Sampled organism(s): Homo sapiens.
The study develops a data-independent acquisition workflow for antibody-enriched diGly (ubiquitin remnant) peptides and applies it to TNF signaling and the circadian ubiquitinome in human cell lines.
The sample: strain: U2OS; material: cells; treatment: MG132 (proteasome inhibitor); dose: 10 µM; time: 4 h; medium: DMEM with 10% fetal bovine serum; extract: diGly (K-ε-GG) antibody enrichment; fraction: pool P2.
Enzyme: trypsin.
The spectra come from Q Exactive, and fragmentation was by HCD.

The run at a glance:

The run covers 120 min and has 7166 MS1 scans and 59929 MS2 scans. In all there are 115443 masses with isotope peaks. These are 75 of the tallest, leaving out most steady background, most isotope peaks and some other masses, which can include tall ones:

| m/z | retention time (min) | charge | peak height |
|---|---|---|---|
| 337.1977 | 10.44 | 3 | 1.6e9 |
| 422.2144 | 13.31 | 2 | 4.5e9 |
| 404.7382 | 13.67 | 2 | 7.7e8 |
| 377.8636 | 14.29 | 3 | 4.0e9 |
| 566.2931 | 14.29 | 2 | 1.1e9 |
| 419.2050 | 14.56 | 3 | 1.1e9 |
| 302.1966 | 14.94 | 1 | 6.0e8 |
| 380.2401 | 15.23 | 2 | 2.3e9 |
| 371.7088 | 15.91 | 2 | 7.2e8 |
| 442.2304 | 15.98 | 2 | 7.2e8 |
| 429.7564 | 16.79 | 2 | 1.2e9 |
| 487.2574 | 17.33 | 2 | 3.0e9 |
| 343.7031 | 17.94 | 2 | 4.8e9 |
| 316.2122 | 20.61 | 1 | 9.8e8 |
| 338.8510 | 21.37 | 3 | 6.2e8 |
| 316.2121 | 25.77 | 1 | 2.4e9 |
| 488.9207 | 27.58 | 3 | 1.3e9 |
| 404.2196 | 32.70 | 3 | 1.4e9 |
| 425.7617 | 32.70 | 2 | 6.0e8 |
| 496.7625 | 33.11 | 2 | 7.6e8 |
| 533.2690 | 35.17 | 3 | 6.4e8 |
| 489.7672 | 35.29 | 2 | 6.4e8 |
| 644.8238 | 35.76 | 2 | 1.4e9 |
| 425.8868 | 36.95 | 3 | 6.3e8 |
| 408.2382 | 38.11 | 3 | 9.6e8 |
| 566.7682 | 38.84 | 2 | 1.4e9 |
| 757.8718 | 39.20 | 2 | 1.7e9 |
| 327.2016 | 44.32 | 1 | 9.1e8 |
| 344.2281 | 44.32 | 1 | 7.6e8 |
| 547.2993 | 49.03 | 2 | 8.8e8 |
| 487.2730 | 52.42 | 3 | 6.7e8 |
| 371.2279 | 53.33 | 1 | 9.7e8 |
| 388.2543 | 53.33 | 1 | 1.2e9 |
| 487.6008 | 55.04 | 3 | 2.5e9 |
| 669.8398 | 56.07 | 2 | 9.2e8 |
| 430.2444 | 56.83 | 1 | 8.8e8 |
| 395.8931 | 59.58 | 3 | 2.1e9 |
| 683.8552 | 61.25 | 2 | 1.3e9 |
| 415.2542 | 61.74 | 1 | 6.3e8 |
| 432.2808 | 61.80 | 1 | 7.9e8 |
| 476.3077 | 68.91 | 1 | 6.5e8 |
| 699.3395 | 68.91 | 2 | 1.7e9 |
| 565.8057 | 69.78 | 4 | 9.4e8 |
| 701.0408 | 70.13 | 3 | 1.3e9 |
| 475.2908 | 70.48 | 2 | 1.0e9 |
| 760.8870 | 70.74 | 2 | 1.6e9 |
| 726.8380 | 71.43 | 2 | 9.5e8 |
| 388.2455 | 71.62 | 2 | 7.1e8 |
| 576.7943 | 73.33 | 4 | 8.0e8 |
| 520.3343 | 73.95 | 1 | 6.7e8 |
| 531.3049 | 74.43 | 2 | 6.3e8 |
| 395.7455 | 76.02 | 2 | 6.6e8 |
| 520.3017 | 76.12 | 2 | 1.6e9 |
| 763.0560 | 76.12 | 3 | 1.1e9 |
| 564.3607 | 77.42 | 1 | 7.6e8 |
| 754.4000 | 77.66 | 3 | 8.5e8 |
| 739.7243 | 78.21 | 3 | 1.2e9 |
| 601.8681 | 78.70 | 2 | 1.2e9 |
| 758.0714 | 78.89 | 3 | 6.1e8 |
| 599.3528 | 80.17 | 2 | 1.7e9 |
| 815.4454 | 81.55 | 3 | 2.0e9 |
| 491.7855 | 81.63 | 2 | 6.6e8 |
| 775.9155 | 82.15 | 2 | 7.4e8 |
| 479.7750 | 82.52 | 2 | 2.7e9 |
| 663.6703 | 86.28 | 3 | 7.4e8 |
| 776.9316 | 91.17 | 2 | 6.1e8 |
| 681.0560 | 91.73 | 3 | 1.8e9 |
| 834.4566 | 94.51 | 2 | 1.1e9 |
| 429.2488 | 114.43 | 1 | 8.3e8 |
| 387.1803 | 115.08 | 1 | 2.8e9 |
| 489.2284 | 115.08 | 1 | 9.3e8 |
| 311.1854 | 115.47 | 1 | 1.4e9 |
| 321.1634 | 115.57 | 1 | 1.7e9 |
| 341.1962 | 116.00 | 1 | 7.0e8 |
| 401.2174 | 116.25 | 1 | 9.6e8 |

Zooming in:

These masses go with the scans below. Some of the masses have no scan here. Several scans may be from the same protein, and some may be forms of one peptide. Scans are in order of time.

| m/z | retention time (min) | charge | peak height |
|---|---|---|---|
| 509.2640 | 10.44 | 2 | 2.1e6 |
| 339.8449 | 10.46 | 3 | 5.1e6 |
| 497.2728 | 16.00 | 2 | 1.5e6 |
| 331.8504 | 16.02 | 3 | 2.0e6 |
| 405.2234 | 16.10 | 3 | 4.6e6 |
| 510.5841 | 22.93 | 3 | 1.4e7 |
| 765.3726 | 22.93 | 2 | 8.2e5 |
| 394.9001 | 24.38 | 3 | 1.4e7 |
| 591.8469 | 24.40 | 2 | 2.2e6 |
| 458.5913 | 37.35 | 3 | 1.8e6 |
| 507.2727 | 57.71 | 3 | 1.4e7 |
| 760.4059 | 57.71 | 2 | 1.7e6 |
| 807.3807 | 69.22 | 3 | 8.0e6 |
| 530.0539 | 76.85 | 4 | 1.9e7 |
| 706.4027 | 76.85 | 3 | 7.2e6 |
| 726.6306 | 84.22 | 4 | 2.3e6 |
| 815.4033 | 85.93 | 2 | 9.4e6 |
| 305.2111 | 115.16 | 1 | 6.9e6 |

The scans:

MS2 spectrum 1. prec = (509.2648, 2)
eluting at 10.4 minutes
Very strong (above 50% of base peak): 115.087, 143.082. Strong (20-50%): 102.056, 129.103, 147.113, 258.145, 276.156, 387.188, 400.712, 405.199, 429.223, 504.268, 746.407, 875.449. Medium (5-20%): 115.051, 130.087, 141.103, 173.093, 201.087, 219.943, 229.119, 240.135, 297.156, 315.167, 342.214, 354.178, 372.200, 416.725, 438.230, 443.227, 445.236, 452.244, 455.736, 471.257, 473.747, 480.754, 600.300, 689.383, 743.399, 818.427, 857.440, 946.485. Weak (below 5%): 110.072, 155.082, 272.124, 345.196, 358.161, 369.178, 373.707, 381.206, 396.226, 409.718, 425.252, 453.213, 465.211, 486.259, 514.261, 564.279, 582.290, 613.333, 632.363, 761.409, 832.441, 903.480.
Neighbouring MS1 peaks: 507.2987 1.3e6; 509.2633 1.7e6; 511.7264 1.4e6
Ions assigned: {"147.113": "y1", "276.156": "y2", "405.199": "y3", "504.268": "y4", "746.407": "y5", "373.707": "y5++", "875.449": "y6", "438.230": "y6++", "946.485": "y7", "473.747": "y7++", "143.082": "b2", "272.124": "b3", "514.261": "b4", "613.333": "b5", "129.103": "y1-H2O", "130.087": "y1-NH3", "258.145": "y2-H2O", "387.188": "y3-H2O", "486.259": "y4-H2O", "857.440": "y6-H2O", "429.223": "y6-H2O++", "115.087": "a2", "173.093": "internal AE-CO", "201.087": "internal AE", "229.119": "internal VE", "342.214": "internal K(+114.04)V", "358.161": "internal VEE", "443.227": "internal AEK(+114.04)", "471.257": "internal EK(+114.04)V", "600.300": "internal EK(+114.04)VE", "102.056": "E immonium"}
Peptide matches:
1. AAEK(+114.04)VEEK - 0.99
Protein: Ras GTPase-activating protein 4 (RASA4, O43374) (or a close relative)

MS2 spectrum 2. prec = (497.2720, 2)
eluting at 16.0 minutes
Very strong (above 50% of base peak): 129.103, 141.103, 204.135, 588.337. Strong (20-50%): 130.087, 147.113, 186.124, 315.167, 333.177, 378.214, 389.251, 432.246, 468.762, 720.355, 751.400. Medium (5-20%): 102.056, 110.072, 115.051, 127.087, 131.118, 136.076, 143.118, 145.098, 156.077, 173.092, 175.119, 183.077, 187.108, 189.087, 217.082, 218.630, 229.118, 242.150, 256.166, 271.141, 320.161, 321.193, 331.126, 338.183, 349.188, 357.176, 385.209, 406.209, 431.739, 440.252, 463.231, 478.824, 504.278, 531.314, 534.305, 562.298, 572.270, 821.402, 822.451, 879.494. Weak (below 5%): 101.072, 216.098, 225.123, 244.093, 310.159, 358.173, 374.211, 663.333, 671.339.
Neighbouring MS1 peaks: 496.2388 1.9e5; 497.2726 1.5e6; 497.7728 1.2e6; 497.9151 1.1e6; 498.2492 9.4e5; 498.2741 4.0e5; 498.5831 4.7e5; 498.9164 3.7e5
Ions assigned: {"147.113": "y1", "204.135": "y2", "333.177": "y3", "432.246": "y4", "531.314": "y5", "588.337": "y6", "751.400": "y7", "406.209": "b2", "463.231": "b3", "562.298": "b4", "129.103": "y1-H2O", "130.087": "y1-NH3", "186.124": "y2-H2O", "187.108": "y2-NH3", "315.167": "y3-H2O", "378.214": "a2", "534.305": "a4", "229.118": "internal VE", "256.166": "internal GVV", "320.161": "internal YGV", "385.209": "internal GVVE", "102.056": "E immonium", "136.076": "Y immonium"}
Peptide matches:
1. K(+114.04)YGVVEGK - 0.99
Protein: Fructose-2,6-bisphosphatase TIGAR (TIGAR, Q9NQ88)

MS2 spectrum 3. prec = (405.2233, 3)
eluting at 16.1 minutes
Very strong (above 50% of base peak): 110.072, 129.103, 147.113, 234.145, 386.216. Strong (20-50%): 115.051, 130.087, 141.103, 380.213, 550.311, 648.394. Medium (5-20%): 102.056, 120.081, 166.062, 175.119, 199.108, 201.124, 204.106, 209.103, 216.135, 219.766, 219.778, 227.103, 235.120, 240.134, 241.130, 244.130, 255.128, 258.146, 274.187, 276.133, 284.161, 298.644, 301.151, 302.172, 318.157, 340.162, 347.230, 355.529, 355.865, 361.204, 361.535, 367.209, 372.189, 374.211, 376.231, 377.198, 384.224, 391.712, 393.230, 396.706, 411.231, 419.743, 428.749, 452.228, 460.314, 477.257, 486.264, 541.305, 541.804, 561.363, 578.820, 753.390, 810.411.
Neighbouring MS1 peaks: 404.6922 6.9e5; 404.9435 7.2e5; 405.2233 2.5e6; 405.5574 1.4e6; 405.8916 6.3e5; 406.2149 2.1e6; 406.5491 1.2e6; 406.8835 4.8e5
Ions assigned: {"147.113": "y1", "234.145": "y2", "347.230": "y3", "460.314": "y4", "561.363": "y5", "648.394": "y6", "393.230": "y7++", "428.749": "y8++", "486.264": "y9++", "129.103": "y1-H2O", "130.087": "y1-NH3", "216.135": "y2-H2O", "384.224": "y7-H2O++", "419.743": "y8-H2O++", "477.257": "y9-H2O++", "340.162": "b2-H2O", "284.161": "internal STL-H2O", "302.172": "internal STL", "110.072": "H immonium"}
Peptide matches:
1. K(+114.04)DAHSTLLSK - 0.99
Protein: Protein NipSnap homolog 1 (NIPSNAP1, Q9BPW8)

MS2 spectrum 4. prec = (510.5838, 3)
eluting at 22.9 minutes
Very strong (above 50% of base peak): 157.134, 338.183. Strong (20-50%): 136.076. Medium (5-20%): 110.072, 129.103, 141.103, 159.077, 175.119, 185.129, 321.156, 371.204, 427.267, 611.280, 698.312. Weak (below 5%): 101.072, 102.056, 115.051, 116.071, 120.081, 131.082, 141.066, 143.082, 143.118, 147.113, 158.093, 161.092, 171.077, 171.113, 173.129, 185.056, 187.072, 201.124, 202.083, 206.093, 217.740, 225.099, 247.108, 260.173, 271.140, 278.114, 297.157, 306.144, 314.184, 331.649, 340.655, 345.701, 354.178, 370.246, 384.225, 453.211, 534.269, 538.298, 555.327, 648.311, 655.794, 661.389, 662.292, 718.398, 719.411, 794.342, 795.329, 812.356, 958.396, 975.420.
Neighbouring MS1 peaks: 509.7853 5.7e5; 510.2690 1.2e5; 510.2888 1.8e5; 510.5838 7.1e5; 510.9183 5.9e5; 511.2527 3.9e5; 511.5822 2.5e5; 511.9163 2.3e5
Ions assigned: {"175.119": "y1", "338.183": "y2", "453.211": "y3", "611.280": "y5", "306.144": "y5++", "698.312": "y6", "812.356": "y7", "975.420": "y8", "185.129": "b2", "427.267": "b3", "555.327": "b4", "158.093": "y1-NH3", "321.156": "y2-NH3", "247.108": "y4-NH3++", "340.655": "y6-H2O++", "794.342": "y7-H2O", "795.329": "y7-NH3", "958.396": "y8-NH3", "538.298": "b4-NH3", "157.134": "a2", "131.082": "internal TG-CO", "141.066": "internal TG-H2O", "159.077": "internal TG", "202.083": "internal NS", "278.114": "internal YN", "371.204": "internal K(+114.04)Q", "534.269": "internal K(+114.04)QY", "648.311": "internal K(+114.04)QYN", "101.072": "Q immonium", "136.076": "Y immonium"}
Peptide matches:
1. ALK(+114.04)QYNSTGDYR - 0.99
Protein: Tetraspanin-6 (TSPAN6, O43657)

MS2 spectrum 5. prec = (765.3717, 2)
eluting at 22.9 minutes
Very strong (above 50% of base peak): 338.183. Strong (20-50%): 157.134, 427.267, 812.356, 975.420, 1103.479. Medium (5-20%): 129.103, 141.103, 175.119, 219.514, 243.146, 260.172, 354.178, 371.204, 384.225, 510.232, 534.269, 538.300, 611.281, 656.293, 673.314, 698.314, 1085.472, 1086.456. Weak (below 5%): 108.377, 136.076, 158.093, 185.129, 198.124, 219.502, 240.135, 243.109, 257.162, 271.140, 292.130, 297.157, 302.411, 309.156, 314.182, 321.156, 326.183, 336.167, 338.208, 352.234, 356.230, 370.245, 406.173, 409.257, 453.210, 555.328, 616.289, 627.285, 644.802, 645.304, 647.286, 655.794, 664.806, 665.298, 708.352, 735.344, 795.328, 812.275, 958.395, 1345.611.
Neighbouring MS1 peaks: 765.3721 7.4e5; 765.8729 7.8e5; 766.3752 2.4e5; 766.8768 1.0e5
The same neutral mass as scan 4, in a different charge state and at about the same time. The peaks in common include that scan's b4, y1, y2, y3, y5, y6, y7 and y8.
Ions assigned: {"175.119": "y1", "338.183": "y2", "453.210": "y3", "510.232": "y4", "611.281": "y5", "698.314": "y6", "812.356": "y7", "975.420": "y8", "1103.479": "y9", "1345.611": "y10", "673.314": "y10++", "185.129": "b2", "427.267": "b3", "555.328": "b4", "158.093": "y1-NH3", "321.156": "y2-NH3", "795.328": "y7-NH3", "958.395": "y8-NH3", "1085.472": "y9-H2O", "1086.456": "y9-NH3", "409.257": "b3-H2O", "538.300": "b4-NH3", "157.134": "a2", "292.130": "internal QY", "356.230": "internal LK(+114.04)", "371.204": "internal K(+114.04)Q", "406.173": "internal QYN", "534.269": "internal K(+114.04)QY", "136.076": "Y immonium"}
Peptide matches:
1. ALK(+114.04)QYNSTGDYR - 0.99
Protein: Tetraspanin-6 (TSPAN6, O43657)

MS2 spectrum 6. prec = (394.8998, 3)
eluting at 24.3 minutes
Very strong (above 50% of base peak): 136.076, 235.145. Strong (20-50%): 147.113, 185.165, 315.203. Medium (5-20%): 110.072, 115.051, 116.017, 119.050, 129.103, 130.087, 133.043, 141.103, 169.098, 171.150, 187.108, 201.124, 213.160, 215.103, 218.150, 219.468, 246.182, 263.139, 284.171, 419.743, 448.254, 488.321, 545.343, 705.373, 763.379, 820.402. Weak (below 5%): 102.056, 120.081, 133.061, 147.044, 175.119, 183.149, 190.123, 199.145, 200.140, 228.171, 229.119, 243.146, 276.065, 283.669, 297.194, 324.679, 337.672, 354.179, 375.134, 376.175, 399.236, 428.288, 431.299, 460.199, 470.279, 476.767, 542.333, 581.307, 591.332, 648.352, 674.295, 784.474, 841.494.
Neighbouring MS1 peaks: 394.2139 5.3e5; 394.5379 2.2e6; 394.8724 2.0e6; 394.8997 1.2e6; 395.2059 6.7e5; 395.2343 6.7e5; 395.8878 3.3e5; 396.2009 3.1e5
Ions assigned: {"147.113": "y1", "218.150": "y2", "315.203": "y3", "428.288": "y4", "542.333": "y5", "784.474": "y6", "841.494": "y7", "213.160": "b2", "129.103": "y1-H2O", "130.087": "y1-NH3", "200.140": "y2-H2O", "201.124": "y2-NH3", "297.194": "y3-H2O", "476.767": "y8-H2O++", "185.165": "a2", "102.056": "E immonium"}
Peptide matches:
1. IVEGK(+114.04)NLPAK - 0.99
Protein: Ras GTPase-activating protein 4 (RASA4, O43374) (or a close relative)

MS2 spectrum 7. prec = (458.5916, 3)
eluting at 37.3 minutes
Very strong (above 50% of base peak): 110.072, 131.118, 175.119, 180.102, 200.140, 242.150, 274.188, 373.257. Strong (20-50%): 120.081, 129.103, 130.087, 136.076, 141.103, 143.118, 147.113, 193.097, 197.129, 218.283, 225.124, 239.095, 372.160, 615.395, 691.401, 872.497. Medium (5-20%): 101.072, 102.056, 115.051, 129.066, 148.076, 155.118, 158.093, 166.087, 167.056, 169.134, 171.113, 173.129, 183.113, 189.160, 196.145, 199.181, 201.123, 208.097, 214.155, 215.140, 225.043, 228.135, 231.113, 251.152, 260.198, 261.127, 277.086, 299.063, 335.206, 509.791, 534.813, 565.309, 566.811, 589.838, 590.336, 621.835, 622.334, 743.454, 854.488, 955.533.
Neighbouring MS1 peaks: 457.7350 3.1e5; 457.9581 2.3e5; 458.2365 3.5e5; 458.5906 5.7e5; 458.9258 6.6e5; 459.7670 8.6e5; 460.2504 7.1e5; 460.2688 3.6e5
Ions assigned: {"175.119": "y1", "274.188": "y2", "373.257": "y3", "615.395": "y4", "743.454": "y5", "872.497": "y6", "566.811": "y8++", "242.150": "b2", "158.093": "y1-NH3", "854.488": "y6-H2O", "955.533": "y7-CH4SO", "534.813": "y8-CH4SO++", "621.835": "y9-H2O++", "622.334": "y9-NH3++", "225.124": "b2-NH3", "214.155": "a2", "101.072": "Q immonium", "102.056": "E immonium"}
Peptide matches:
1. LQLM(+15.99)EQK(+114.04)VVR - 0.99
Protein: Phosphatidylinositol 4-phosphate 3-kinase C2 domain-containing subunit beta (PIK3C2B, O00750)

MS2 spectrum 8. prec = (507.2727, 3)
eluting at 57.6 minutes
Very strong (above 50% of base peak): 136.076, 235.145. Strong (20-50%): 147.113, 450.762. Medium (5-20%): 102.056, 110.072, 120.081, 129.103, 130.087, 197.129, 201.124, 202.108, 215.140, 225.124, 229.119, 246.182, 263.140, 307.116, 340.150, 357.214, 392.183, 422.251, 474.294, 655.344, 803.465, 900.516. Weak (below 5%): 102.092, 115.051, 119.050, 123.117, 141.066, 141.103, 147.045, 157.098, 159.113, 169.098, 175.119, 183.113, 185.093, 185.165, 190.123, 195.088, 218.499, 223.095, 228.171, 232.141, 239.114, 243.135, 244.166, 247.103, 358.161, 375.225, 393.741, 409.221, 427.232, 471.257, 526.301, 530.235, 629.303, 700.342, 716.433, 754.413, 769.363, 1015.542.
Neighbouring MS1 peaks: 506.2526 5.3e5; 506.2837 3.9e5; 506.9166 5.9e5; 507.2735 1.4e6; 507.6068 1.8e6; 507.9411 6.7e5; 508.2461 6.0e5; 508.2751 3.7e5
Ions assigned: {"147.113": "y1", "246.182": "y2", "375.225": "y3", "474.294": "y4", "716.433": "y5", "803.465": "y6", "900.516": "y7", "450.762": "y7++", "1015.542": "y8", "263.140": "b2", "392.183": "b3", "129.103": "y1-H2O", "130.087": "y1-NH3", "228.171": "y2-H2O", "357.214": "y3-H2O", "629.303": "b10-NH3++", "235.145": "a2", "157.098": "internal PS-CO", "185.093": "internal PS", "201.124": "internal VE-CO", "215.140": "internal EL-CO", "225.124": "internal EL-H2O", "229.119": "internal VE", "243.135": "internal EL", "340.150": "internal ELD-H2O", "358.161": "internal ELD", "409.221": "internal PSK(+114.04)-H2O", "427.232": "internal PSK(+114.04)", "471.257": "internal K(+114.04)VE", "526.301": "internal PSK(+114.04)V", "655.344": "internal PSK(+114.04)VE", "754.413": "internal PSK(+114.04)VEV", "102.056": "E immonium", "136.076": "Y immonium"}
Peptide matches:
1. YVELDPSK(+114.04)VEVK - 0.99
Protein: Ras GTPase-activating protein 4 (RASA4, O43374) (or a close relative)

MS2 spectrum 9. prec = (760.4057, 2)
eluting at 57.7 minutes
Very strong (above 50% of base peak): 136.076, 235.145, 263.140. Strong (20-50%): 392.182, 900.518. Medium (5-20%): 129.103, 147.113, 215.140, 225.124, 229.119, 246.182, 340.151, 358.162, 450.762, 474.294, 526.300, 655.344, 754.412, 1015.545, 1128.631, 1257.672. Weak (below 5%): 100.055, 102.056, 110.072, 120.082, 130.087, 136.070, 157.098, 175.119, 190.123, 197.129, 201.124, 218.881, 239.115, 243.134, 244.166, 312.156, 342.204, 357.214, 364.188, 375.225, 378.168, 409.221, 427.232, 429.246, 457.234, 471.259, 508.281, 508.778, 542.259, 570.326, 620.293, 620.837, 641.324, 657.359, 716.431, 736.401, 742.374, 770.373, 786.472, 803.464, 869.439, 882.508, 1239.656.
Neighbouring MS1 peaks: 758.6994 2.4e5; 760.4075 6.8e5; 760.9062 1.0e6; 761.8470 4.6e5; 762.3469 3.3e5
Same neutral mass as scan 8, at another charge and at about the same time. Shared peaks include scan 8's y2, y3, y4, y5, y6, y7, y7++ and y8.
Ions assigned: {"147.113": "y1", "246.182": "y2", "375.225": "y3", "474.294": "y4", "716.431": "y5", "803.464": "y6", "900.518": "y7", "450.762": "y7++", "1015.545": "y8", "508.281": "y8++", "1128.631": "y9", "1257.672": "y10", "263.140": "b2", "392.182": "b3", "620.293": "b5", "129.103": "y1-H2O", "130.087": "y1-NH3", "357.214": "y3-H2O", "882.508": "y7-H2O", "1239.656": "y10-H2O", "235.145": "a2", "364.188": "a3", "201.124": "internal VE-CO", "215.140": "internal EL-CO", "225.124": "internal EL-H2O", "229.119": "internal VE", "243.134": "internal EL", "340.151": "internal ELD-H2O", "342.204": "internal VEL", "358.162": "internal ELD", "409.221": "internal PSK(+114.04)-H2O", "427.232": "internal PSK(+114.04)", "429.246": "internal SK(+114.04)V", "457.234": "internal VELD", "471.259": "internal K(+114.04)VE", "526.300": "internal PSK(+114.04)V", "542.259": "internal DPSK(+114.04)", "570.326": "internal K(+114.04)VEV", "655.344": "internal PSK(+114.04)VE", "754.412": "internal PSK(+114.04)VEV", "102.056": "E immonium", "136.076": "Y immonium", "508.778": "y8++ 13C"}
Peptide matches:
1. YVELDPSK(+114.04)VEVK - 0.99
Protein: Ras GTPase-activating protein 4 (RASA4, O43374) (or a close relative)

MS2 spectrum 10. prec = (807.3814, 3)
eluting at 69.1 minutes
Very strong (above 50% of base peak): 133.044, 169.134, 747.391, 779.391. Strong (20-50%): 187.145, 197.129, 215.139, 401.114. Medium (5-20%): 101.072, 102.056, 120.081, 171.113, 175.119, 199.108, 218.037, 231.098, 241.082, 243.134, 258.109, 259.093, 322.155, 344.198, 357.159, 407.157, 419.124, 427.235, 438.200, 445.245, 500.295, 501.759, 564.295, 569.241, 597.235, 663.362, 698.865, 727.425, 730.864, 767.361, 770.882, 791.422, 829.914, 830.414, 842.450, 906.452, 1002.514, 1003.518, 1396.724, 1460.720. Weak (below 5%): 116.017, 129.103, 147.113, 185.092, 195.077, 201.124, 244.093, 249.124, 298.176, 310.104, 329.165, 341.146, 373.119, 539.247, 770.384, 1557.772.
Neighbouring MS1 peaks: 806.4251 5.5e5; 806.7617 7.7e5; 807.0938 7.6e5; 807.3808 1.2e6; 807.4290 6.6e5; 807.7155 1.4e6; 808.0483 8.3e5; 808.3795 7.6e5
Ions assigned: {"175.119": "y1", "322.155": "y2", "564.295": "y3", "663.362": "y4", "791.422": "y5", "906.452": "y6", "1460.720": "y12", "730.864": "y12++", "1557.772": "y13", "779.391": "y13++", "829.914": "y14++", "259.093": "b2", "419.124": "b3", "500.295": "y3-CH4SO", "727.425": "y5-CH4SO", "842.450": "y6-CH4SO", "1002.514": "y7-NH3", "501.759": "y7-NH3++", "1396.724": "y12-CH4SO", "698.865": "y12-CH4SO++", "747.391": "y13-CH4SO++", "770.384": "y13-H2O++", "770.882": "y13-NH3++", "241.082": "b2-H2O", "401.114": "b3-H2O", "597.235": "b5-H2O", "102.056": "a1", "231.098": "a2", "244.093": "internal GGE", "341.146": "internal PGGE", "344.198": "internal PVF", "357.159": "internal C(+57.02)PV", "438.200": "internal PPGGE", "445.245": "internal PVFT", "539.247": "internal PPGGET", "101.072": "Q immonium", "120.081": "F immonium", "133.044": "C(cam) immonium", "830.414": "y14++ 13C", "1003.518": "y7-NH3 13C"}
Peptide matches:
1. EEC(+57.02)PVFTPPGGETLDQVK(+114.04)M(+15.99)R - 0.99
Protein: Fructose-2,6-bisphosphatase TIGAR (TIGAR, Q9NQ88)

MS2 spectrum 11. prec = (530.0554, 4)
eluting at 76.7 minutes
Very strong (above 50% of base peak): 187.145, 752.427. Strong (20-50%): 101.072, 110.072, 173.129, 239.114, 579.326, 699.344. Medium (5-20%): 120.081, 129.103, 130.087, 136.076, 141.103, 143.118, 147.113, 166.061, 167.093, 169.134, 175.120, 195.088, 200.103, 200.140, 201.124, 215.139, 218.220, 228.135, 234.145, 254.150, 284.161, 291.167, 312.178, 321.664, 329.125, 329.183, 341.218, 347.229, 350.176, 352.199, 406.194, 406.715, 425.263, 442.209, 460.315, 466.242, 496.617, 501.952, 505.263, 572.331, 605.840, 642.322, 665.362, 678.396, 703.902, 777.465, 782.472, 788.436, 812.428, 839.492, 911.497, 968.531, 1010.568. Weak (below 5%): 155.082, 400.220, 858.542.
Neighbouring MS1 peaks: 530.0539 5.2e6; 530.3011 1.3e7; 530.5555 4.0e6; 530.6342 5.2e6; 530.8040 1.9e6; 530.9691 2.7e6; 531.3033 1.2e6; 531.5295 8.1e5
Ions assigned: {"175.120": "y1", "312.178": "y2", "425.263": "y3", "572.331": "y4", "782.472": "y6", "839.492": "y7", "968.531": "y8", "605.840": "y9++", "703.902": "y11++", "752.427": "y12++", "501.952": "y12+++", "215.139": "b2", "284.161": "b3-H2O", "187.145": "a2", "329.183": "internal SLQ", "400.220": "internal SLQA", "665.362": "internal PPVK(+114.04)E", "101.072": "Q immonium", "110.072": "H immonium", "120.081": "F immonium"}
Peptide matches:
1. TLSLQAPPVK(+114.04)EGPLFIHR - 0.99
Protein: Ras GTPase-activating protein 4 (RASA4, O43374) (or a close relative)

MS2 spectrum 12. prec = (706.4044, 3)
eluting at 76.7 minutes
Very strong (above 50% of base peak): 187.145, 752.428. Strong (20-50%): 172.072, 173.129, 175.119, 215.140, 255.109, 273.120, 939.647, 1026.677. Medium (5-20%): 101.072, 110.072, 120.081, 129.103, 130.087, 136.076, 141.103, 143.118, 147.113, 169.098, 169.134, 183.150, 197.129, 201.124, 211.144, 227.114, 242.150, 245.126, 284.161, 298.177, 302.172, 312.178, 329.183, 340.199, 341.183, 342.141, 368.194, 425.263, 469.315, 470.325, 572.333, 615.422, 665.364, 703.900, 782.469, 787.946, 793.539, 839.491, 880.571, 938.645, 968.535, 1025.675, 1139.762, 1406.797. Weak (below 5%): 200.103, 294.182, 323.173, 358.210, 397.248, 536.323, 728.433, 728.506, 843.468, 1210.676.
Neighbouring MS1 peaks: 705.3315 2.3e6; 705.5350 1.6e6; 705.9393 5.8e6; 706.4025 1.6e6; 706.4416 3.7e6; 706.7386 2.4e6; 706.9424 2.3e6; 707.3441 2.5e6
The same neutral mass as scan 11, at another charge and at about the same time. Recurring here: scan 11's y2, y3, y4, y6, y7, y8, y11++ and y12++.
Ions assigned: {"175.119": "y1", "312.178": "y2", "425.263": "y3", "572.333": "y4", "782.469": "y6", "839.491": "y7", "968.535": "y8", "1210.676": "y9", "1406.797": "y11", "703.900": "y11++", "752.428": "y12++", "787.946": "y13++", "215.140": "b2", "302.172": "b3", "843.468": "y14-NH3++", "197.129": "b2-H2O", "284.161": "b3-H2O", "397.248": "b4-H2O", "187.145": "a2", "141.103": "internal AP-CO", "169.098": "internal AP", "173.129": "internal LS-CO", "183.150": "internal PL-CO", "200.103": "internal QA", "201.124": "internal LS", "211.144": "internal PL", "242.150": "internal LQ", "294.182": "internal PPV", "329.183": "internal SLQ", "536.323": "internal PPVK(+114.04)", "665.364": "internal PPVK(+114.04)E", "101.072": "Q immonium", "110.072": "H immonium", "120.081": "F immonium"}
Peptide matches:
1. TLSLQAPPVK(+114.04)EGPLFIHR - 0.99
Protein: Ras GTPase-activating protein 4 (RASA4, O43374) (or a close relative)

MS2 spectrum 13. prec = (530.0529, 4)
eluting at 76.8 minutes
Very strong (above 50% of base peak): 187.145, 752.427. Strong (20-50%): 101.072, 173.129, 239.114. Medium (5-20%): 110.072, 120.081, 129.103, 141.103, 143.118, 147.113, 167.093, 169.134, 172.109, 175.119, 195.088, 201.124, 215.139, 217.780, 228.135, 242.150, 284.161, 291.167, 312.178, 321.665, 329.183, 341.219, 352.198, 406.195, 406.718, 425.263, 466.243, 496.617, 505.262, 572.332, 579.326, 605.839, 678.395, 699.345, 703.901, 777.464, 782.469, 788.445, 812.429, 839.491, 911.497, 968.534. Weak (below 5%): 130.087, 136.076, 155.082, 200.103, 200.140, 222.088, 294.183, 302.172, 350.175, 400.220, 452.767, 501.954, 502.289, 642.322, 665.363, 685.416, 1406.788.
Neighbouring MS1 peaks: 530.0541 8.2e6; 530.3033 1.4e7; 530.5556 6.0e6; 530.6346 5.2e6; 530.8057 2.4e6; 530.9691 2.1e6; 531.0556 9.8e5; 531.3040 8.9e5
Same neutral mass as scan 12, in a different charge state and at about the same time. The peaks in common include scan 12's y3, y4, y6, y7, y8, y11, y11++ and y12++.
Ions assigned: {"175.119": "y1", "312.178": "y2", "425.263": "y3", "572.332": "y4", "685.416": "y5", "782.469": "y6", "839.491": "y7", "968.534": "y8", "605.839": "y9++", "1406.788": "y11", "703.901": "y11++", "752.427": "y12++", "501.954": "y12+++", "215.139": "b2", "302.172": "b3", "284.161": "b3-H2O", "187.145": "a2", "155.082": "internal GP", "172.109": "internal QA-CO", "173.129": "internal LS-CO", "200.103": "internal QA", "201.124": "internal LS", "242.150": "internal LQ", "294.183": "internal PPV", "329.183": "internal SLQ", "400.220": "internal SLQA", "665.363": "internal PPVK(+114.04)E", "101.072": "Q immonium", "110.072": "H immonium", "120.081": "F immonium", "502.289": "y12+++ 13C"}
Peptide matches:
1. TLSLQAPPVK(+114.04)EGPLFIHR - 0.99
Protein: Ras GTPase-activating protein 4 (RASA4, O43374) (or a close relative)

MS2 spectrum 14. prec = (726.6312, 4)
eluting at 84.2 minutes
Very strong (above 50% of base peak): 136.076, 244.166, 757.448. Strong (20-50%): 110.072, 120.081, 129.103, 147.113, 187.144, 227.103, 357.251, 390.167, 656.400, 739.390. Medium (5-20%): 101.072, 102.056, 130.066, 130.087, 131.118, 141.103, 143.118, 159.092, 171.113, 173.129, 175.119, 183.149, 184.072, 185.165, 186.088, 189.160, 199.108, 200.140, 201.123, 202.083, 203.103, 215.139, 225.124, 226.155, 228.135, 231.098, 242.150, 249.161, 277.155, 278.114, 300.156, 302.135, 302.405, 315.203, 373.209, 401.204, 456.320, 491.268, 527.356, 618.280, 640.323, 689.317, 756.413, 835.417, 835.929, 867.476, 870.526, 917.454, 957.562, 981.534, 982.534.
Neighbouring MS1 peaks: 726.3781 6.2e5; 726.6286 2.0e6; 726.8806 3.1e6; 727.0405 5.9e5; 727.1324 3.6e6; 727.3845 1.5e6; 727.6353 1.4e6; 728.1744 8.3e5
Ions assigned: {"147.113": "y1", "244.166": "y2", "357.251": "y3", "456.320": "y4", "527.356": "y5", "656.400": "y6", "757.448": "y7", "870.526": "y8", "957.562": "y9", "242.150": "b2", "640.323": "b5", "739.390": "b6", "981.534": "b7", "491.268": "b7++", "835.417": "b13++", "129.103": "y1-H2O", "130.087": "y1-NH3", "226.155": "y2-H2O", "225.124": "b2-NH3", "143.118": "internal AV-CO", "171.113": "internal AV", "173.129": "internal SL-CO", "184.072": "internal NS-H2O", "187.144": "internal LT-CO", "199.108": "internal PE-CO", "201.123": "internal SL", "202.083": "internal NS", "203.103": "internal TE-CO", "215.139": "internal LT", "227.103": "internal PE", "231.098": "internal TE", "249.161": "internal YL-CO", "277.155": "internal YL", "278.114": "internal YN", "300.156": "internal LDA", "302.135": "internal TEA", "390.167": "internal PEY", "401.204": "internal TEAV", "618.280": "internal PEYLD", "689.317": "internal PEYLDA", "101.072": "Q immonium", "102.056": "E immonium", "110.072": "H immonium", "120.081": "F immonium", "136.076": "Y immonium", "982.534": "b7 13C"}
Peptide matches:
1. IQFHNVK(+114.04)PEYLDAYNSLTEAVLPK - 0.99
Protein: Protein NipSnap homolog 1 (NIPSNAP1, Q9BPW8)

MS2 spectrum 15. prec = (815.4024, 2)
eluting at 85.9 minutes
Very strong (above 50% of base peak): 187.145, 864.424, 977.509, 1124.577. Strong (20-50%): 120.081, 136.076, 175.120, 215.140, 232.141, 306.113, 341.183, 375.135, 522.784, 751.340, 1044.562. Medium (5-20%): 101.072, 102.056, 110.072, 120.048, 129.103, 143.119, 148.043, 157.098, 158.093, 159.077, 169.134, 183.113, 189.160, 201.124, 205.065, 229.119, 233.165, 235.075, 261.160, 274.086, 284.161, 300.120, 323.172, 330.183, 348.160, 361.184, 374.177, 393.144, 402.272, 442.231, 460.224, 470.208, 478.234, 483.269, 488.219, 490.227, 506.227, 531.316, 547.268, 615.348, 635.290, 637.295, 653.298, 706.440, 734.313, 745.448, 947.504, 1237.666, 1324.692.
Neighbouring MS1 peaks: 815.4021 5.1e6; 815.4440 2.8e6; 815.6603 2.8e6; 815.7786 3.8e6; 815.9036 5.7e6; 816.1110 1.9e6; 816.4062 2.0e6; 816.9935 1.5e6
Ions assigned: {"175.120": "y1", "232.141": "y2", "361.184": "y3", "490.227": "y4", "637.295": "y5", "751.340": "y6", "864.424": "y7", "977.509": "y8", "1124.577": "y9", "1237.666": "y10", "1324.692": "y11", "159.077": "b2", "306.113": "b3", "393.144": "b4", "506.227": "b5", "653.298": "b6", "158.093": "y1-NH3", "734.313": "y6-NH3", "375.135": "b4-H2O", "442.231": "b5-CH4SO", "488.219": "b5-H2O", "635.290": "b6-H2O", "478.234": "a5", "183.113": "internal SL-H2O", "201.124": "internal SL", "205.065": "internal GM(+15.99)", "233.165": "internal LF-CO", "235.075": "internal M(+15.99)S", "261.160": "internal LF", "348.160": "internal M(+15.99)SL", "102.056": "E immonium", "120.081": "F immonium"}
Peptide matches:
1. TGM(+15.99)SLFIINFEEGR - 0.99
Protein: Fructose-2,6-bisphosphatase TIGAR (TIGAR, Q9NQ88)

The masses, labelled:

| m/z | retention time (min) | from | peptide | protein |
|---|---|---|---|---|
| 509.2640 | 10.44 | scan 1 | AAEK(+114.04)VEEK | RASA4 (or a close relative) |
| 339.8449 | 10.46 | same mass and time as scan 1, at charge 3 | AAEK(+114.04)VEEK | RASA4 (or a close relative) |
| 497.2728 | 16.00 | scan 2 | K(+114.04)YGVVEGK | TIGAR |
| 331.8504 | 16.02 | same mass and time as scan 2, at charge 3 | K(+114.04)YGVVEGK | TIGAR |
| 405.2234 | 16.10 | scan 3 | K(+114.04)DAHSTLLSK | NIPSNAP1 |
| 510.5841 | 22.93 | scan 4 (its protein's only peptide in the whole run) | ALK(+114.04)QYNSTGDYR | TSPAN6 (rests on one peptide) |
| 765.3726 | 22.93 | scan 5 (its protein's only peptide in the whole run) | ALK(+114.04)QYNSTGDYR | TSPAN6 (rests on one peptide) |
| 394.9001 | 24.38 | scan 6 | IVEGK(+114.04)NLPAK | RASA4 (or a close relative) |
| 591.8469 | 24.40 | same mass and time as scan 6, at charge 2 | IVEGK(+114.04)NLPAK | RASA4 (or a close relative) |
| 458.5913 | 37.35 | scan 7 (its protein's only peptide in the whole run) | LQLM(+15.99)EQK(+114.04)VVR | PIK3C2B (rests on one peptide) |
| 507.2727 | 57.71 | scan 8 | YVELDPSK(+114.04)VEVK | RASA4 (or a close relative) |
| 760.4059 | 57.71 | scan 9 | YVELDPSK(+114.04)VEVK | RASA4 (or a close relative) |
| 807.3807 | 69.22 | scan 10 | EEC(+57.02)PVFTPPGGETLDQVK(+114.04)M(+15.99)R | TIGAR |
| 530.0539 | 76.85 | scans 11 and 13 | TLSLQAPPVK(+114.04)EGPLFIHR | RASA4 (or a close relative) |
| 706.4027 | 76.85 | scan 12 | TLSLQAPPVK(+114.04)EGPLFIHR | RASA4 (or a close relative) |
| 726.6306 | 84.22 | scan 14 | IQFHNVK(+114.04)PEYLDAYNSLTEAVLPK | NIPSNAP1 |
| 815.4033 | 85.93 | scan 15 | TGM(+15.99)SLFIINFEEGR | TIGAR |
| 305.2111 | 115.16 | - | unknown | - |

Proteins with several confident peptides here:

- Scans 1, 6, 8, 9, 11, 12 and 13: 4 peptides of Ras GTPase-activating protein 4 (RASA4, O43374). These scans cover residues 11-20, 381-392, 560-577 and 622-629 of its 803 residues. Each could also come from a close relative.
- Scans 2, 10 and 15: 3 peptides of Fructose-2,6-bisphosphatase TIGAR (TIGAR, Q9NQ88). These scans cover residues 91-98, 112-131 and 233-246 of its 270 residues.
- Scans 3 and 14: 2 peptides of Protein NipSnap homolog 1 (NIPSNAP1, Q9BPW8). These scans cover residues 56-65 and 74-97 of its 284 residues.